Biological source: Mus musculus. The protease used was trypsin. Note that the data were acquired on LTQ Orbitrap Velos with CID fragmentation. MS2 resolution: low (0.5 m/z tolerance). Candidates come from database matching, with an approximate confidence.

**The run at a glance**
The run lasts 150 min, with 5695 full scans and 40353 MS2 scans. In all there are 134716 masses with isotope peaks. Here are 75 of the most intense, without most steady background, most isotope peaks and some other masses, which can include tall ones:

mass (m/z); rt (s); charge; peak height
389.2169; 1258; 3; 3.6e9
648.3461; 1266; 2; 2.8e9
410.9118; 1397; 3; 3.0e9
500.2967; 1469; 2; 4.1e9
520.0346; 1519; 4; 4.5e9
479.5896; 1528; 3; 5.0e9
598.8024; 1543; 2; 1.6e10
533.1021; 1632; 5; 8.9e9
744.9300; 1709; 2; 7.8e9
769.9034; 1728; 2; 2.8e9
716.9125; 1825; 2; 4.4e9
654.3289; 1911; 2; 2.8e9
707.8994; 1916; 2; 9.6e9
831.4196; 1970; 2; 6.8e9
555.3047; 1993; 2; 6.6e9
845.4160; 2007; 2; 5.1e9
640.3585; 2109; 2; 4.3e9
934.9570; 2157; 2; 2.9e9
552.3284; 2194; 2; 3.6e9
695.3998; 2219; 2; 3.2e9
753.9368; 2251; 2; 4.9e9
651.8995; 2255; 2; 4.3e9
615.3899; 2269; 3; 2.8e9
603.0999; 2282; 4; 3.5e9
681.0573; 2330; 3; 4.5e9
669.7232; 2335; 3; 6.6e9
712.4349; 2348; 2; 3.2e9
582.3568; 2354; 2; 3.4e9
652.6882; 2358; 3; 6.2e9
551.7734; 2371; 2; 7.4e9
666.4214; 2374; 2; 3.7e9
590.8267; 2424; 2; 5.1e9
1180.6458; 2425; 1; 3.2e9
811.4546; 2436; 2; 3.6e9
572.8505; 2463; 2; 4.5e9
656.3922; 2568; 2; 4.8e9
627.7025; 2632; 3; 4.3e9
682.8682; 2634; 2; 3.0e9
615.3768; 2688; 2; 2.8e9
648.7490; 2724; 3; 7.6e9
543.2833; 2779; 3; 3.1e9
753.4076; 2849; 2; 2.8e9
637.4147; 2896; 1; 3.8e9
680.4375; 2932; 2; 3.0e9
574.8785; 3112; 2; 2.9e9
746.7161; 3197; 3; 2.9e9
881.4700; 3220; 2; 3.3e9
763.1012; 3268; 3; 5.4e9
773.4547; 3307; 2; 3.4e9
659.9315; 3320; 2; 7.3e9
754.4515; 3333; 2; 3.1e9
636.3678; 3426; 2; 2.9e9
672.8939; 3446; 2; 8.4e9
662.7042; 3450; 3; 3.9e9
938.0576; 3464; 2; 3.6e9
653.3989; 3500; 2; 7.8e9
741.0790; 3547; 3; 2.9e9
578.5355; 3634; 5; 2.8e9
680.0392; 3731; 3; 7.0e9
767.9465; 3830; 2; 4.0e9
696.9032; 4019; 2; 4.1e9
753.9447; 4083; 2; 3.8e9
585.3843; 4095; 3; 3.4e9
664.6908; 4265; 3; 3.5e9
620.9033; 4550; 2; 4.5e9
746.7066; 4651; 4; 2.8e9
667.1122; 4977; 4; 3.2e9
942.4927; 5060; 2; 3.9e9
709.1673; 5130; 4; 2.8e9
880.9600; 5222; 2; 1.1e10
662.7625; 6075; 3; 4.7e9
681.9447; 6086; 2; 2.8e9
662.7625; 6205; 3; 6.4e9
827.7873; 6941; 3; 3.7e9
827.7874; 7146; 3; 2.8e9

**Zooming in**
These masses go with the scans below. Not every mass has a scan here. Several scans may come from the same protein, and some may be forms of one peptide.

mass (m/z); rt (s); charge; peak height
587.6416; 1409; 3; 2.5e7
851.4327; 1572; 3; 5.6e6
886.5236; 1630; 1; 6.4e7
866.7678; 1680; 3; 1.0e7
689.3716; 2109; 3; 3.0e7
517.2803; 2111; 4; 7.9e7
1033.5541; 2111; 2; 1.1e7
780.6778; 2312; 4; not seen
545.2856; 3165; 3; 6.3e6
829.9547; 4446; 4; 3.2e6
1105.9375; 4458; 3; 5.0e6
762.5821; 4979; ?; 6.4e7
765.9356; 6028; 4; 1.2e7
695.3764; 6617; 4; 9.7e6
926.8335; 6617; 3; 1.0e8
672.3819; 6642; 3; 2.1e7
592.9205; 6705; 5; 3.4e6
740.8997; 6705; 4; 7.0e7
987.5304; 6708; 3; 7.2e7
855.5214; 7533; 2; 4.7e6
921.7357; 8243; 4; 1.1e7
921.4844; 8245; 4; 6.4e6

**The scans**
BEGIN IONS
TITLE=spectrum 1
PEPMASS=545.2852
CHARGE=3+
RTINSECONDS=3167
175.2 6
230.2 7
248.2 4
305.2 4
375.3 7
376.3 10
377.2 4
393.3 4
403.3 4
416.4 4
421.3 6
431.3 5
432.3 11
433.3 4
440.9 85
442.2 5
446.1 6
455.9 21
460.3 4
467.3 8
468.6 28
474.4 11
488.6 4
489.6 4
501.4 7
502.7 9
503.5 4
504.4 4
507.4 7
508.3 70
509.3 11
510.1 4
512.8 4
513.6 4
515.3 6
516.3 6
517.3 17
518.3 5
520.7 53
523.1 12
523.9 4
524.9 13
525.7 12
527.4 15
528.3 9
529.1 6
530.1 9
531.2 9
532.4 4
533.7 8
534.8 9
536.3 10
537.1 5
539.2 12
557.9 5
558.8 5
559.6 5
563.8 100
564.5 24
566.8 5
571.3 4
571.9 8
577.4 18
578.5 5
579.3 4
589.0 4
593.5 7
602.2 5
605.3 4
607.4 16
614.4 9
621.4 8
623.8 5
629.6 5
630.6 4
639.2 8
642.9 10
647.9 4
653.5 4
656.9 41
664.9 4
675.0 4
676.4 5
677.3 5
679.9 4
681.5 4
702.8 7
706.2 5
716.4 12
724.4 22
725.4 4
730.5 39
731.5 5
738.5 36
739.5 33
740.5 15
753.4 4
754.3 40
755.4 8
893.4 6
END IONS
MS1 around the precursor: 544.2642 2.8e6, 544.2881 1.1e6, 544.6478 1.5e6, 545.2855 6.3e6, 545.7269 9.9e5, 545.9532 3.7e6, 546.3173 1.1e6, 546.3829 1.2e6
Marked peaks: 175.2 (y1 +R), 421.3 (y3 +VF), 577.4 (y5 +GV), 724.4 (y6 +F), 440.9 (y7++ +R), 563.8 (y9++ +MD), 376.3 (y9+++), 393.3 (b1 +(+229.16)-Y), 508.3 (b2 +D), 639.2 (b3 +M), 754.3 (b4 +D), 455.9 (b5++ +R), 607.4 (b8++ +FGV), 656.9 (b9++ +V), 730.5 (b10++ +F), 403.3 (y3-H2O), 509.3 (b2 iso1), 578.5 (y5 iso1), 725.4 (y6 iso1), 755.4 (b4 iso1)
Best hit: (+229.16)-YDMDRFGVVFR - confident, 99%
Protein: NADH dehydrogenase [ubiquinone] iron-sulfur protein 7, mitochondrial (Ndufs7, Q9DC70)

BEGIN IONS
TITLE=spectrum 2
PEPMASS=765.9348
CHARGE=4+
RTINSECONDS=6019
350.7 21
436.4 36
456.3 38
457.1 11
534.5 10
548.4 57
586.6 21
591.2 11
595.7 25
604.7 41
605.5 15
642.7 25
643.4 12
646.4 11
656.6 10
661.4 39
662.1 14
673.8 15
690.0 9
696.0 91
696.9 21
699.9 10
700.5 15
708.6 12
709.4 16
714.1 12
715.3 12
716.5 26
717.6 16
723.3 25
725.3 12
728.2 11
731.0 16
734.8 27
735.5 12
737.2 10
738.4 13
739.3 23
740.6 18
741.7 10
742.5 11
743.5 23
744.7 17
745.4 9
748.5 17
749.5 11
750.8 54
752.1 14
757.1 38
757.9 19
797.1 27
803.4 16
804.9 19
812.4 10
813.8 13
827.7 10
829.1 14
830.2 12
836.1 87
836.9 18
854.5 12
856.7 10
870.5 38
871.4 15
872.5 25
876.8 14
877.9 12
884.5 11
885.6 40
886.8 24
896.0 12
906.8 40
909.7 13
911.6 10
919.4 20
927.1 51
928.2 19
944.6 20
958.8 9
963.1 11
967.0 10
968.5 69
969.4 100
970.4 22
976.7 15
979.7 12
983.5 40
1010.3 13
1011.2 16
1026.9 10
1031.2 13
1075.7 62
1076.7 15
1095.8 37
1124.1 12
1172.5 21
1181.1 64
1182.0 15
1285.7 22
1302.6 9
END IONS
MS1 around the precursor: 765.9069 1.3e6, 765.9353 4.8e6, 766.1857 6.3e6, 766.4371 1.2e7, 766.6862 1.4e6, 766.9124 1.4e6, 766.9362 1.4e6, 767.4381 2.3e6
Marked peaks: 643.4 (y5), 740.6 (y6 +P), 436.4 (y7++ +M), 696.0 (y11++), 797.1 (y13++ +SD), 870.5 (y14++ +F), 927.1 (y15++ +L), 983.5 (y16++ +L), 1026.9 (y17++ +S), 1075.7 (y18++ +P), 1181.1 (y20++ +PN), 906.8 (y21+++ +K(+229.16)), 700.5 (b2 +(+229.16)-LK(+229.16)), 911.6 (b4 +PN), 456.3 (b4++), 548.4 (b6++ +PS), 661.4 (b8++ +LL), 836.1 (b11++ +FSD), 885.6 (b12++ +V), 967.0 (b13++ +Y), 1031.2 (b14++ +Q), 1095.8 (b15++ or b6), 741.7 (y6 iso1)
Best hit: (+229.16)-LK(+229.16)PNPSLLFSDVYQEMPAQLRR - confident, 99%
Protein: 2-oxoisovalerate dehydrogenase subunit alpha, mitochondrial (Bckdha, P50136)

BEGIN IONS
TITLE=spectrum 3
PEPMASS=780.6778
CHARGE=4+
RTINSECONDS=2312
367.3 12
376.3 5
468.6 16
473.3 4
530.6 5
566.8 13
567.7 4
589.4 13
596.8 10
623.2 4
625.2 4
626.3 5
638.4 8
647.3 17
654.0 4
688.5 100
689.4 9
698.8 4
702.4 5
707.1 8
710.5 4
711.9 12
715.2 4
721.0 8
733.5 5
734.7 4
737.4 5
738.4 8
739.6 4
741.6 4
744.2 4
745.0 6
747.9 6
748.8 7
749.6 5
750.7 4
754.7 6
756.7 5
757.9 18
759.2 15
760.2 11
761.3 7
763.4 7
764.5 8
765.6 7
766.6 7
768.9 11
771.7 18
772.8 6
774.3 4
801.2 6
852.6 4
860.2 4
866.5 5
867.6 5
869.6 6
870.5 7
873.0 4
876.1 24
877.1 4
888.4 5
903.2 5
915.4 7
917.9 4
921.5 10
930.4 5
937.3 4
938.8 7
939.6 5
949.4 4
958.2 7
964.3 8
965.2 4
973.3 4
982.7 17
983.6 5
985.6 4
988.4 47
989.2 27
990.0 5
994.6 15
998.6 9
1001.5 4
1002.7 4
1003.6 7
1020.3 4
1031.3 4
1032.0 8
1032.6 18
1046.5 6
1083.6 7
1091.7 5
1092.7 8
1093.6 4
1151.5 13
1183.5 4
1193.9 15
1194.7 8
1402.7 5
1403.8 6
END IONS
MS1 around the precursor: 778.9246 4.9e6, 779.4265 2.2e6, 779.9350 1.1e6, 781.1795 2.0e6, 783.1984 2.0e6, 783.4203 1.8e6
Marked peaks: 376.3 (y1 +K(+229.16)), 733.5 (y2 +K(+229.16)), 367.3 (y2++), 566.8 (y6++), 1403.8 (y8 +RD), 1003.6 (y14++), 921.5 (y21+++), 688.5 (b4), 888.4 (b6 +LS), 1001.5 (b7 +L), 1193.9 (b20++), 870.5 (b6-H2O), 994.6 (b16++ or y14-H2O++), 689.4 (b4 iso1)
Best hit: (+229.16)-EQNSLSLLEASEADRDAVNDK(+229.16)K(+229.16) - confident, 99%
Protein: Arginine/serine-rich protein PNISR (Pnisr, A2AJT4)

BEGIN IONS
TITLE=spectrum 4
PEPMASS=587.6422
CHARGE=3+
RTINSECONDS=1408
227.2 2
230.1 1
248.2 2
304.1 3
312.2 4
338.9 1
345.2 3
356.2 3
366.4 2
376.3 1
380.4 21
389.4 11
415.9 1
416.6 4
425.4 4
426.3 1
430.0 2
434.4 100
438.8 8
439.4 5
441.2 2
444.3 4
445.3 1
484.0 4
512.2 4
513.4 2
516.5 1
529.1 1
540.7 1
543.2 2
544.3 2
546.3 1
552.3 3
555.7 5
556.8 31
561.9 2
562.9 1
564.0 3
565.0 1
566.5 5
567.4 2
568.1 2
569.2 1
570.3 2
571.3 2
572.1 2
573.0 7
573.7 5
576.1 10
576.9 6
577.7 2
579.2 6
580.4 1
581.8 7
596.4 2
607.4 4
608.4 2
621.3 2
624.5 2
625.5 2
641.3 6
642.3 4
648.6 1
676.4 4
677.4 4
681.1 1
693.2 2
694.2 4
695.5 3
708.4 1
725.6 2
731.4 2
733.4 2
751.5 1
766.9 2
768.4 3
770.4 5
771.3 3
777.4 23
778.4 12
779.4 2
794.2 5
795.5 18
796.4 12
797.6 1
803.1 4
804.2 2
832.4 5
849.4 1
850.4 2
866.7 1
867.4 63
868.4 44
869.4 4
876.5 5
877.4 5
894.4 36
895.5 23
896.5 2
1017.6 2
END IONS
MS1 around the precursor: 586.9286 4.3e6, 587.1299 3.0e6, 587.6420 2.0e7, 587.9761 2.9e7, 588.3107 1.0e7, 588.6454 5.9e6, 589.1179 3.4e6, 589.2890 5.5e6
Marked peaks: 312.2 (y2 +HR), 512.2 (y4 +AE), 641.3 (y5 +E), 770.4 (y6 +E), 867.4 (y7 +P), 434.4 (y7++), 444.3 (b2 +(+229.16)-TL), 607.4 (b3 +Y), 795.5 (b5 +ST), 894.4 (b6 +V), 850.4 (y7-NH3), 676.4 (b4-H2O), 777.4 (b5-H2O), 876.5 (b6-H2O), 445.3 (b2 iso1), 608.4 (b3 iso1), 771.3 (y6 iso1), 778.4 (b5-H2O iso1), 796.4 (b5 iso1), 868.4 (y7 iso1), 895.5 (b6 iso1)
Best hit: (+229.16)-TLYSTVPEEAEHR - confident, 99%
Protein: Dedicator of cytokinesis protein 10 (Dock10, Q8BZN6)

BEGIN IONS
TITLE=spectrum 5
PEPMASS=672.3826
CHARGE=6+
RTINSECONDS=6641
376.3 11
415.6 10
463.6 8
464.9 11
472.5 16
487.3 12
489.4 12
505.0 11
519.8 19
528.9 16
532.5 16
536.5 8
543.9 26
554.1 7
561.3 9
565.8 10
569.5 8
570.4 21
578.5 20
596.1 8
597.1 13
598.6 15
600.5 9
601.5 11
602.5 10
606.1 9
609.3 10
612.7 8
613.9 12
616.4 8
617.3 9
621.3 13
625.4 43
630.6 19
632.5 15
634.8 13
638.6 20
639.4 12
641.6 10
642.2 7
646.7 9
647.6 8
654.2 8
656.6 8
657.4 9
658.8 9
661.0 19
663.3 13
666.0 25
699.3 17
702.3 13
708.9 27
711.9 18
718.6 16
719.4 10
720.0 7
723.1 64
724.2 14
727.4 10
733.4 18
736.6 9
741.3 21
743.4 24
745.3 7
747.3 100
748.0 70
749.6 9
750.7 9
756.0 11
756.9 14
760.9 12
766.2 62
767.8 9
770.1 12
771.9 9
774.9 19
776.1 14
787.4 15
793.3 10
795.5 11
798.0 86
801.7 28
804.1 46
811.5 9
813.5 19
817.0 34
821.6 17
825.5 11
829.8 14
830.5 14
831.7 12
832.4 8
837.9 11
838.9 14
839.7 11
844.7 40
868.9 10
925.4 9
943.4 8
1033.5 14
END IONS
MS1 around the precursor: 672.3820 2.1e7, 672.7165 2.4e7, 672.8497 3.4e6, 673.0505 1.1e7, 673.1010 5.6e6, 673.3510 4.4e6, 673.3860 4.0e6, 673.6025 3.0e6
Marked peaks: nothing assigned
Best hit: no confident match

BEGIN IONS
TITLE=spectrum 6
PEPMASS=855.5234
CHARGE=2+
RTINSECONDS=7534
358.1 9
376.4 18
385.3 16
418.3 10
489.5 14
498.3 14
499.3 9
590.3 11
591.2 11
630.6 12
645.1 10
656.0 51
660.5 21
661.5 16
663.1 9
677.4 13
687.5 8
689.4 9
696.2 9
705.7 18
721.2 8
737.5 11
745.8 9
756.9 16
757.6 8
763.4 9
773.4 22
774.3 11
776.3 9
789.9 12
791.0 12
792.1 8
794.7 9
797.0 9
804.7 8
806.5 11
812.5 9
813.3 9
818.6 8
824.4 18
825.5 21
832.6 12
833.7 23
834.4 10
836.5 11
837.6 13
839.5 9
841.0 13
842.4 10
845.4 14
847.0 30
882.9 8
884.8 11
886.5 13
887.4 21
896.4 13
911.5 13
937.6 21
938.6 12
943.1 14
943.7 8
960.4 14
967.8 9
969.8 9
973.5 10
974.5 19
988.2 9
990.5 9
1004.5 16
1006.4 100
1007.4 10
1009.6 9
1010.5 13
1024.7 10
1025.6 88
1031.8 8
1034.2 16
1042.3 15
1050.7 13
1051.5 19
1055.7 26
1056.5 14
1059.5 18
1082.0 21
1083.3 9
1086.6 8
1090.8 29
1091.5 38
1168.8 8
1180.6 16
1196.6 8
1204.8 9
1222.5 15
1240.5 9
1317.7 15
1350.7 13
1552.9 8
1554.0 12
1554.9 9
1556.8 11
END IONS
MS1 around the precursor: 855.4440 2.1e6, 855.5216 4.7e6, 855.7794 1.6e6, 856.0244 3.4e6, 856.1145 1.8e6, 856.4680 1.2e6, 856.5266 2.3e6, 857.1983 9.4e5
Marked peaks: 376.4 (y1 +K(+229.16)), 489.5 (y2 +I), 737.5 (y4 +FT), 824.4 (y5 +S), 937.6 (y6 +L), 1050.7 (y7 +I), 418.3 (b2 +(+229.16)-MG), 660.5 (b4 +IE), 773.4 (b5 +I), 886.5 (b6 +L), 973.5 (b7 +S), 806.5 (y5-H2O), 847.0 (parent-H2O++), 774.3 (b5 iso1), 938.6 (y6 iso1)
Best hit: (+229.16)-MGIEILSFTIK(+229.16) - probable, 90%
Protein: Flotillin-2 (Flot2, Q60634)

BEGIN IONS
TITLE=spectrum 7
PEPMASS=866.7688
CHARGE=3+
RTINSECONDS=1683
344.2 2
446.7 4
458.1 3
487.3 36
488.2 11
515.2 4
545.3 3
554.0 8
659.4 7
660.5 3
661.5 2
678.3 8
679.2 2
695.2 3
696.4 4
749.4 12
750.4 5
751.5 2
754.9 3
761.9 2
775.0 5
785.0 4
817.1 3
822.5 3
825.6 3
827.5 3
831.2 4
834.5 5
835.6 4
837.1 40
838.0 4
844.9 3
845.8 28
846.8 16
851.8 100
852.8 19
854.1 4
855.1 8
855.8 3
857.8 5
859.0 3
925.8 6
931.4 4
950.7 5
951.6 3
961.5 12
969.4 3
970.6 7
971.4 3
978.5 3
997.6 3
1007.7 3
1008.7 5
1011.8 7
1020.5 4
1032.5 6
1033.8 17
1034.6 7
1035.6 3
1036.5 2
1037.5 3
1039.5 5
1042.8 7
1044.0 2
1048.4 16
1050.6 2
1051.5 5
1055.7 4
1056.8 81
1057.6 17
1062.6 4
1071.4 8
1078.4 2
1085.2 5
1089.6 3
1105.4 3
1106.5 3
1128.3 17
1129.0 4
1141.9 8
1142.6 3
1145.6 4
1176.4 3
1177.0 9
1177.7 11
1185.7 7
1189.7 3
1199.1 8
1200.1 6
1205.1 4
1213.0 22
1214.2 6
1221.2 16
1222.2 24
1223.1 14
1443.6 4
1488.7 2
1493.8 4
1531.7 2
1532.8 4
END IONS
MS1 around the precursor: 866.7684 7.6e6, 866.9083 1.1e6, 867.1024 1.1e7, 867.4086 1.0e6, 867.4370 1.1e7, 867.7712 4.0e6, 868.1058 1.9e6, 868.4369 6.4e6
Marked peaks: nothing assigned
Best hit: unidentified

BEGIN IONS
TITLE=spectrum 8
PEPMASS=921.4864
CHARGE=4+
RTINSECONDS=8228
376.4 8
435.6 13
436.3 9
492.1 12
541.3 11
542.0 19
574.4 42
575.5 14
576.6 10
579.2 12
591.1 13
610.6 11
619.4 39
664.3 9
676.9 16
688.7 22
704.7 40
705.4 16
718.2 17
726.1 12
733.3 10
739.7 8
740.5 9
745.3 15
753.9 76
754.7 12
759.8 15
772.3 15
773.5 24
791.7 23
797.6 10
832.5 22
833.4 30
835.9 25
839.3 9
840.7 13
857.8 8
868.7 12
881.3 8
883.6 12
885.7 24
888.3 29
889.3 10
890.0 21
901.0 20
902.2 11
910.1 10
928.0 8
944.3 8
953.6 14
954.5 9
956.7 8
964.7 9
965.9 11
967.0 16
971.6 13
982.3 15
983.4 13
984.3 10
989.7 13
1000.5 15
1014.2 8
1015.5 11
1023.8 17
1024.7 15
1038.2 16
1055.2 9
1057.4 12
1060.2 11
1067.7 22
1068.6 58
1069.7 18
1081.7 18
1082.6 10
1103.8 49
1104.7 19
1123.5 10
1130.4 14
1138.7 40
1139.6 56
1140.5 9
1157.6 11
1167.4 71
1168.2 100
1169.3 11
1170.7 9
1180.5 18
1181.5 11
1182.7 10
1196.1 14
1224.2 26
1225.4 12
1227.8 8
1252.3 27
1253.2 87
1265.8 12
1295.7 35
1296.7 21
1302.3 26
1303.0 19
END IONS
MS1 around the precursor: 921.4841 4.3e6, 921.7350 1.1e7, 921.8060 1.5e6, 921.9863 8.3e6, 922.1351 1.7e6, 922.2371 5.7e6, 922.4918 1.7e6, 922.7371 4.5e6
Marked peaks: 1067.7 (y14++), 1138.7 (y16++ +AA), 1167.4 (y17++ +G), 1252.3 (y19++ +GL), 574.4 (b4), 772.3 (b6 +PT), 1081.7 (b9 +PLV), 619.4 (b11++ +VG), 704.7 (b13++ +LG), 739.7 (b14++ +A), 575.5 (b4 iso1), 1082.6 (b9 iso1)
Best hit: (+229.16)-SGTVPTPLVVGLGAAC(+125.05)ELAQQEMEYDHK(+229.16)R - confident, 99%
Protein: Cysteine desulfurase (Nfs1, Q9Z1J3)

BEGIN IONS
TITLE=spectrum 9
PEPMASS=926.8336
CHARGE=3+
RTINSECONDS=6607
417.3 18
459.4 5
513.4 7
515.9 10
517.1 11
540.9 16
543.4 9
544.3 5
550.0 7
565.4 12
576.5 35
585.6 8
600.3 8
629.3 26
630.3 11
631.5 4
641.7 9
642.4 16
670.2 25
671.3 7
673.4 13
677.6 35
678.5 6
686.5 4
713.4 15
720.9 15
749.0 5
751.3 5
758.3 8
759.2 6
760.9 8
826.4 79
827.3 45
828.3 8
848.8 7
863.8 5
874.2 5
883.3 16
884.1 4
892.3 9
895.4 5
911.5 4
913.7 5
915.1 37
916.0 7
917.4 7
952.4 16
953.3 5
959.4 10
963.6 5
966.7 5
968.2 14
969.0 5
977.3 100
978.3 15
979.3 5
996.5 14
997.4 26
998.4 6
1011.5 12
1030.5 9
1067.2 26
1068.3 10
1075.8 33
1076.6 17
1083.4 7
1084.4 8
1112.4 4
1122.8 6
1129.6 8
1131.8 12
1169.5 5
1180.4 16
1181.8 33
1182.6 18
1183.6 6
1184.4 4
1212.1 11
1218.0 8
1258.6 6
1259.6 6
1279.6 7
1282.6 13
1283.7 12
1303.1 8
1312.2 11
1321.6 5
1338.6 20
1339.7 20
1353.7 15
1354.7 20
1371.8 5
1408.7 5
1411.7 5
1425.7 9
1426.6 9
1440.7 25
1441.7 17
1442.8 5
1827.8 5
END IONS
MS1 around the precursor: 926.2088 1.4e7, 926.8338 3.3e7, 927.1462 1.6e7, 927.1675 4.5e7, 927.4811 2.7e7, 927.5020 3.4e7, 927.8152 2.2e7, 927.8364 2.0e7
Marked peaks: 517.1 (y3 +NC(+125.05)R), 826.4 (y6 +PVI), 996.5 (y8 +GI), 1083.4 (y9 +S), 1338.6 (y12 +PGT), 670.2 (y12++), 1425.7 (y13 +S), 713.4 (y13++), 749.0 (y14++ +A), 543.4 (b3 +(+229.16)-AEL), 997.4 (b7), 1169.5 (b9 +TA), 1282.6 (b10 +I), 1353.7 (b11 +A), 677.6 (b11++), 1440.7 (b12 +S), 720.9 (b12++), 892.3 (b16++), 977.3 (b18++ +GI), 1131.8 (b21++ +PVI), 1303.1 (b23++ +NC(+125.05)), 1321.6 (y12-NH3), 1408.7 (y13-NH3), 911.5 (b17-H2O++), 968.2 (b18-H2O++), 827.3 (y6 iso1), 998.4 (b7 iso1), 1283.7 (b10 iso1), 1339.7 (y12 iso1), 1426.6 (y13 iso1), 1441.7 (b12 iso1)
Best hit: (+229.16)-AELPPPYTAIASPGTSGIPVINC(+125.05)R - confident, 99%
Protein: Type 2 phosphatidylinositol 4,5-bisphosphate 4-phosphatase (Pip4p2, Q9CZX7)

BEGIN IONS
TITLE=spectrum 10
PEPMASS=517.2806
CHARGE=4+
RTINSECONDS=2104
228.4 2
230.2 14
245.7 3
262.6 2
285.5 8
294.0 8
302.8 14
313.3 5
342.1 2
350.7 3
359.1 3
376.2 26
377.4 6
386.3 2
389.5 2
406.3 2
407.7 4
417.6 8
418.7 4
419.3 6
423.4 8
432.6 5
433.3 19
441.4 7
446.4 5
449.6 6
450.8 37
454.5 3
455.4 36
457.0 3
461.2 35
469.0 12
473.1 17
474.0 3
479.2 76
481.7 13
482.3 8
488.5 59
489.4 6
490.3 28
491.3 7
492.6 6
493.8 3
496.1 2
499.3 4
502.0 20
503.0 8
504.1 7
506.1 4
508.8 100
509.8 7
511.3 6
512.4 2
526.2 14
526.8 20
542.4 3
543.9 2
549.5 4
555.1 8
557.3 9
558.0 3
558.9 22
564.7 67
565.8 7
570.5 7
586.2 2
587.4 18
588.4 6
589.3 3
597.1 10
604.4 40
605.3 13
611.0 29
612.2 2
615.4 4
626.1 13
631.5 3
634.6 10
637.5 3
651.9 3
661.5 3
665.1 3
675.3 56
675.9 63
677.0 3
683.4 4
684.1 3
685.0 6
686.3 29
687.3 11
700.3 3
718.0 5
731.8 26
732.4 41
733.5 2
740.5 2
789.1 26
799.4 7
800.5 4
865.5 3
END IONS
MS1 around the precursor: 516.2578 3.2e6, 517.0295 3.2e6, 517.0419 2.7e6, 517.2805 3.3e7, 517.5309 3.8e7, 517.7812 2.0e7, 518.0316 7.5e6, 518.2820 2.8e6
Marked peaks: 376.2 (y1 +K(+229.16)), 490.3 (y2 +N), 604.4 (y3 +N), 302.8 (y3++), 634.6 (y8++), 423.4 (y8+++), 461.2 (y9+++ +I), 557.3 (b2 +(+229.16)-VC(+125.05)), 686.3 (b3 +E), 799.4 (b4 +I), 469.0 (b5++ +H), 611.0 (b7++ +FH), 675.3 (b8++ +E), 450.8 (b8+++), 731.8 (b9++ +I), 488.5 (b9+++), 789.1 (b10++ +N), 564.7 (b11+++ +N), 587.4 (y3-NH3), 377.4 (y1 iso1), 491.3 (y2 iso1), 588.4 (y3-NH3 iso1), 605.3 (y3 iso1), 687.3 (b3 iso1), 800.5 (b4 iso1)
Best hit: (+229.16)-VC(+125.05)EIHFHEINNK(+229.16) - confident, 99%
Protein: RNA-binding protein Musashi homolog 2 (Msi2, Q920Q6) (or a close relative)

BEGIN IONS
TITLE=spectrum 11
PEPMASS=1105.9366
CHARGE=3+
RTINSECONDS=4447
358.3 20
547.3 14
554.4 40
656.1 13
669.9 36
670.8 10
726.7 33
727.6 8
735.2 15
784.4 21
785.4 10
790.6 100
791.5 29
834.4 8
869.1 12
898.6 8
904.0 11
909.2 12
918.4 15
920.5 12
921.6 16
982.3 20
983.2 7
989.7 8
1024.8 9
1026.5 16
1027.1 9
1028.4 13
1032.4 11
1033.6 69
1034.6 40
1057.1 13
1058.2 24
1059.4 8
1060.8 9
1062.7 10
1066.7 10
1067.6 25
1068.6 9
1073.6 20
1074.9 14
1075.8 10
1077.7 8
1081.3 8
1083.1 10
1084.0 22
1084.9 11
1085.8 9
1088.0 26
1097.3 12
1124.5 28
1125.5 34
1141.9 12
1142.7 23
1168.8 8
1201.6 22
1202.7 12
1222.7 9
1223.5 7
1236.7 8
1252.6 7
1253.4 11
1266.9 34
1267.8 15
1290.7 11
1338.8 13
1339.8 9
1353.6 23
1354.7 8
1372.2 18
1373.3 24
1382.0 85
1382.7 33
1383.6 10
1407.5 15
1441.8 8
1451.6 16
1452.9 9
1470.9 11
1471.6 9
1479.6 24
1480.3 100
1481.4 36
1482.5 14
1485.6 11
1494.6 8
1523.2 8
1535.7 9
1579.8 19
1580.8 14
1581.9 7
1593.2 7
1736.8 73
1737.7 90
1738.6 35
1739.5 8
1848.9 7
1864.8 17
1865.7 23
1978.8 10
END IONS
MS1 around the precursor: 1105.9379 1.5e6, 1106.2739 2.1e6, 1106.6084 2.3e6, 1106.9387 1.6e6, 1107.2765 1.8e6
Marked peaks: 784.4 (y8), 1067.6 (y10 +PW), 1124.5 (y11 +G), 1252.6 (y12 +Q), 1353.6 (y13 +T), 1736.8 (y17), 869.1 (y17++), 1864.8 (y18 +Q), 989.7 (y19++ +L), 1058.2 (y20++ +H), 1141.9 (y22++ +PA), 1382.0 (y27++), 921.6 (y27+++), 358.3 (b1 +(+229.16)-Q), 554.4 (b3 +PV), 920.5 (b7), 1033.6 (b8 +L), 1201.6 (b10 +PA), 1338.8 (b11 +H), 669.9 (b11++), 726.7 (b12++ +L), 1579.8 (b13 +Q), 790.6 (b13++), 918.4 (b16++ +PSA), 982.3 (b17++ +Q), 1032.4 (b18++ +T), 1125.5 (b20++ +QG), 1266.9 (b22++ +PW), 1372.2 (b24++ +PL), 1407.5 (b25++ +A), 1494.6 (b27++ +SS), 1523.2 (b28++ +G), 909.2 (b16-H2O++), 1441.8 (b26-H2O++), 785.4 (y8 iso1), 1034.6 (b8 iso1), 1068.6 (y10 iso1), 1202.7 (b10 iso1), 1339.8 (b11 iso1), 1354.7 (y13 iso1), 1580.8 (b13 iso1), 1737.7 (y17 iso1), 1865.7 (y18 iso1)
Best hit: (+229.16)-QPVPPTALPAHLQPSAQTQGPWPLASSGPR - confident, 99%
Protein: MAPK regulated corepressor interacting protein 2 (Mcrip2, Q9CQB2)

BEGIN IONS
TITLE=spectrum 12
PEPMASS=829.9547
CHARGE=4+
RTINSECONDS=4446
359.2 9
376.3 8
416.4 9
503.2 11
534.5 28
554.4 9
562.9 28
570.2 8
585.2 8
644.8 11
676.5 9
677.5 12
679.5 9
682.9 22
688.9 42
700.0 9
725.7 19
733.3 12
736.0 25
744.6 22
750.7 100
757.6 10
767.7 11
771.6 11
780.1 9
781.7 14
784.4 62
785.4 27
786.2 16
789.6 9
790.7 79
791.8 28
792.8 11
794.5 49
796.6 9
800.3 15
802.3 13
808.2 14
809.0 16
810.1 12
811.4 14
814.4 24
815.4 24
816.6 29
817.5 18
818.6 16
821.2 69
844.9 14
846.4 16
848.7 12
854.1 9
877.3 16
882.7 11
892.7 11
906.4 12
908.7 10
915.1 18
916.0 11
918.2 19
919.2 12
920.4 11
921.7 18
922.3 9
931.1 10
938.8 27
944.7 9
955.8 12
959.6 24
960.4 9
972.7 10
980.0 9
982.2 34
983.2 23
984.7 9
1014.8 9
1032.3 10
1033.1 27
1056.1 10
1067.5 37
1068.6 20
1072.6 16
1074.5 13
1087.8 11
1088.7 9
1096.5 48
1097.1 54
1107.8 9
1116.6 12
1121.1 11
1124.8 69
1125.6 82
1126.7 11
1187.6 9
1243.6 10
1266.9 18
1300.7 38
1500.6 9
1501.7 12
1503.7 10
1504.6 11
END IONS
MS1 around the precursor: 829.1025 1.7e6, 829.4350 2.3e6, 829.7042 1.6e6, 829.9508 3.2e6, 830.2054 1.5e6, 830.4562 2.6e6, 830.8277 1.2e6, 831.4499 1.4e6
Marked peaks: 416.4 (y4), 503.2 (y5 +S), 784.4 (y8 +PLA), 1067.5 (y10 +PW), 1124.8 (y11 +G), 562.9 (y11++), 554.4 (b3 +(+229.16)-QPV), 790.7 (b13++), 882.7 (b15++ +PS), 918.2 (b16++ +A), 982.2 (b17++ +Q), 1096.5 (b19++ +TQ), 1125.6 (b20++ +G), 1266.9 (b22++ +PW), 785.4 (y8 iso1), 1068.6 (y10 iso1)
Best hit: (+229.16)-QPVPPTALPAHLQPSAQTQGPWPLASSGPR via the M+1 peak - likely, 75%
Protein: MAPK regulated corepressor interacting protein 2 (Mcrip2, Q9CQB2), if the peptide is right

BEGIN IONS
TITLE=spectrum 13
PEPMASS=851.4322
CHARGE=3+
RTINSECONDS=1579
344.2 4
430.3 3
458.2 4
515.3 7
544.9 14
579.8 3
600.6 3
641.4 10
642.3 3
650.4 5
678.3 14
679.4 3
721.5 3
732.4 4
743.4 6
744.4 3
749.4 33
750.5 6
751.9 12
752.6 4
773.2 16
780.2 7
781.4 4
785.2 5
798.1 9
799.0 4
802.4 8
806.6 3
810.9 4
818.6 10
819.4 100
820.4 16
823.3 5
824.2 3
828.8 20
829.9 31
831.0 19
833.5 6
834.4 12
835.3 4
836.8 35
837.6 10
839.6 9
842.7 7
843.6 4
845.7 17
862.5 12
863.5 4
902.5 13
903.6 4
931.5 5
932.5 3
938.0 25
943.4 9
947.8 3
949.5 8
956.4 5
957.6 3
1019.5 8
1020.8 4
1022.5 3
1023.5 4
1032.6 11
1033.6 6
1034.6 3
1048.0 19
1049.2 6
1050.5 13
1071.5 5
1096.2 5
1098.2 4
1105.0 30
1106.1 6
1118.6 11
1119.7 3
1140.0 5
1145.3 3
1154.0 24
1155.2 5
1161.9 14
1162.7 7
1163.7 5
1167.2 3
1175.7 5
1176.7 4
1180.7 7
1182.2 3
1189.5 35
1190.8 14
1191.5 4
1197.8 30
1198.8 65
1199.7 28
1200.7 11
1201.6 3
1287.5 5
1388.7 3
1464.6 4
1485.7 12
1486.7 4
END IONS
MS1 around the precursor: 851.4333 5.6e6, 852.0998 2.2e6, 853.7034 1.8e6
Marked peaks: nothing assigned
Best hit: unassigned

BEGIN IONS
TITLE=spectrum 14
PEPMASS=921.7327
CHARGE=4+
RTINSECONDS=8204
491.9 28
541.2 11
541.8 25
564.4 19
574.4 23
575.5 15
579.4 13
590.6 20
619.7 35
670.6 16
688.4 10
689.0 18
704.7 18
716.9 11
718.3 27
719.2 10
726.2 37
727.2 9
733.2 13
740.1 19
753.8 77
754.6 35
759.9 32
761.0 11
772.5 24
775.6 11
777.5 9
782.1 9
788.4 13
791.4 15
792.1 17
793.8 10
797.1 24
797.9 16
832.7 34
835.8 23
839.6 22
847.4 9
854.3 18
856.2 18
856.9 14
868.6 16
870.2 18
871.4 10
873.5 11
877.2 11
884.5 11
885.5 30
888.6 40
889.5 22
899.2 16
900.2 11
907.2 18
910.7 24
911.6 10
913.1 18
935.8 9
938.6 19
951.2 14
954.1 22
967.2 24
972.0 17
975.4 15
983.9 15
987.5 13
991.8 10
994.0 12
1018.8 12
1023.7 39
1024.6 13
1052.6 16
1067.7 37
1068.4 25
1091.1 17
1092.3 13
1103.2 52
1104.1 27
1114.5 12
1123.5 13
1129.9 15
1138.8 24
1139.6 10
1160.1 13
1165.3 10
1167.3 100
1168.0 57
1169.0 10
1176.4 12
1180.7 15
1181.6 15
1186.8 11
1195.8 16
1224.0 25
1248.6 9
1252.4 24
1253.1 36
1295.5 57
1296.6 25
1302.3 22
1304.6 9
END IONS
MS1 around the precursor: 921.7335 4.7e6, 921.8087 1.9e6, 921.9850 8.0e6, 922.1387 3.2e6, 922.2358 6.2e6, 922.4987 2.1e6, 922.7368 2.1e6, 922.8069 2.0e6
Relative to scan 8, this peptide measures about 0.99 Da heavier. Recurring here: scan 8's b4, b6, b14++, y14++ and y17++.
Marked peaks: 1067.7 (y14++), 759.9 (y16+++ +AA), 1167.3 (y17++ +G), 1302.3 (y20++ +VGL), 574.4 (b4), 772.5 (b6 +PT), 1180.7 (b10), 740.1 (b14++), 775.6 (b15++ +A), 954.1 (b17++ or y13++)
Best hit: (+229.16)-SGTVPTPLVVGLGAAC(+125.05)ELAQQ(+0.98)EMEYDHK(+229.16)R - possible, 50% or (+229.16)-SGTVPTPLVVGLGAAC(+125.05)ELAQ(+0.98)QEMEYDHK(+229.16)R - unlikely, 35%
Protein: Cysteine desulfurase (Nfs1, Q9Z1J3)

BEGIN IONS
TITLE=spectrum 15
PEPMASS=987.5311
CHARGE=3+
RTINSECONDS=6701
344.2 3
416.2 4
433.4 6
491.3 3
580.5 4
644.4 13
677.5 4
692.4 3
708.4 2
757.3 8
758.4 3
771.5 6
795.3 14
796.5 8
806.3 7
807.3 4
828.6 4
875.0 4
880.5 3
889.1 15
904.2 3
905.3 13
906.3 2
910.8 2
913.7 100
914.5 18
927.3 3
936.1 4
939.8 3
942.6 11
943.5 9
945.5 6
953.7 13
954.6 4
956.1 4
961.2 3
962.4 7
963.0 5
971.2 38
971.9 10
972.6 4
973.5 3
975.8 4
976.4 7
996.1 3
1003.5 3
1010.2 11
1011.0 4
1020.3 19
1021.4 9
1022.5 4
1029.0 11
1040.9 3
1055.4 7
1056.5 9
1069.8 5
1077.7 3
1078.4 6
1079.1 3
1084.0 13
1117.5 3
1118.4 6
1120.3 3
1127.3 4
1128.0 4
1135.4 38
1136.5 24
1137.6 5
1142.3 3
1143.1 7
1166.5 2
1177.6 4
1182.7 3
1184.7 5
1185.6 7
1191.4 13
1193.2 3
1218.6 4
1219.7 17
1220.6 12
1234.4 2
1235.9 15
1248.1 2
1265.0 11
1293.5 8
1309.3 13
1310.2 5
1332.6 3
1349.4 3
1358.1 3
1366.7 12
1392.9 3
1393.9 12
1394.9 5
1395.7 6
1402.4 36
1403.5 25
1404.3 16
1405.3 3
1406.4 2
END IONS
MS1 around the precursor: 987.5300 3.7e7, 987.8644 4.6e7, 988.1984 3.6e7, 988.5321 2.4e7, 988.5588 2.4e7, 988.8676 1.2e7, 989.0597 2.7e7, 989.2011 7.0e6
Marked peaks: 708.4 (y4), 795.3 (y5 +S), 942.6 (y6 +F), 1055.4 (y7 +L), 1184.7 (y8 +E), 913.7 (y12++), 971.2 (y13++ +D), 1029.0 (y14++ +D), 1235.9 (y18++), 1309.3 (y19++ +F), 344.2 (b1 +(+229.16)-N), 491.3 (b2 +F), 806.3 (b5 +GEE), 905.3 (b6 +V), 1020.3 (b7 +D), 1135.4 (b8 +D), 889.1 (b12++), 953.7 (b13++ +E), 1010.2 (b14++ +L), 1084.0 (b15++ +F), 1191.4 (b17++ +SQ), 1265.0 (b18++ +F), 796.5 (y5 iso1), 807.3 (b5 iso1), 906.3 (b6 iso1), 1021.4 (b7 iso1), 1136.5 (b8 iso1)
Best hit: (+229.16)-NFGEEVDDGNLK(+229.16)ELFSQFGK(+229.16) - confident, 99%
Protein: a variant or close relative of Polyadenylate-binding protein 1 (Pabpc1, P29341)

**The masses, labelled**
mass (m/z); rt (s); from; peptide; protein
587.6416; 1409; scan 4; (+229.16)-TLYSTVPEEAEHR; Dock10
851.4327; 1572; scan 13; unknown; -
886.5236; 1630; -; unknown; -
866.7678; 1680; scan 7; unknown; -
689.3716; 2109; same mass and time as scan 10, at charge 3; (+229.16)-VC(+125.05)EIHFHEINNK(+229.16); Msi2 (or a close relative)
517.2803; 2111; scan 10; (+229.16)-VC(+125.05)EIHFHEINNK(+229.16); Msi2 (or a close relative)
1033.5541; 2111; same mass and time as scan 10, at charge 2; (+229.16)-VC(+125.05)EIHFHEINNK(+229.16); Msi2 (or a close relative)
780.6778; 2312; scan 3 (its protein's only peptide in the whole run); (+229.16)-EQNSLSLLEASEADRDAVNDK(+229.16)K(+229.16); Pnisr (rests on one peptide)
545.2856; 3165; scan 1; (+229.16)-YDMDRFGVVFR; Ndufs7
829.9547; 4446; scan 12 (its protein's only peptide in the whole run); (+229.16)-QPVPPTALPAHLQPSAQTQGPWPLASSGPR via the M+1 peak (uncertain); Mcrip2, if the peptide is right (rests on one peptide)
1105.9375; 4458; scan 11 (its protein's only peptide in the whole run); (+229.16)-QPVPPTALPAHLQPSAQTQGPWPLASSGPR; Mcrip2 (rests on one peptide)
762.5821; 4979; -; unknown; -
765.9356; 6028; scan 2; (+229.16)-LK(+229.16)PNPSLLFSDVYQEMPAQLRR; Bckdha
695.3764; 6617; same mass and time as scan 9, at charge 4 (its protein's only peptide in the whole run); (+229.16)-AELPPPYTAIASPGTSGIPVINC(+125.05)R; Pip4p2 (rests on one peptide)
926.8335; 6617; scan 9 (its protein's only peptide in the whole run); (+229.16)-AELPPPYTAIASPGTSGIPVINC(+125.05)R; Pip4p2 (rests on one peptide)
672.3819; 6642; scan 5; unknown; -
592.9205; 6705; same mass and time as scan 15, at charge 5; (+229.16)-NFGEEVDDGNLK(+229.16)ELFSQFGK(+229.16); a variant or close relative of Pabpc1
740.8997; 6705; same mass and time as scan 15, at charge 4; (+229.16)-NFGEEVDDGNLK(+229.16)ELFSQFGK(+229.16); a variant or close relative of Pabpc1
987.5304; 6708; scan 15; (+229.16)-NFGEEVDDGNLK(+229.16)ELFSQFGK(+229.16); a variant or close relative of Pabpc1
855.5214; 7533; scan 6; (+229.16)-MGIEILSFTIK(+229.16); Flot2
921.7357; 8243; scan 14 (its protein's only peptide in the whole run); (+229.16)-SGTVPTPLVVGLGAAC(+125.05)ELAQQ(+0.98)EMEYDHK(+229.16)R (site uncertain); Nfs1 (rests on one peptide)
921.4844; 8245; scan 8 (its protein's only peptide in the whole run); (+229.16)-SGTVPTPLVVGLGAAC(+125.05)ELAQQEMEYDHK(+229.16)R; Nfs1 (rests on one peptide)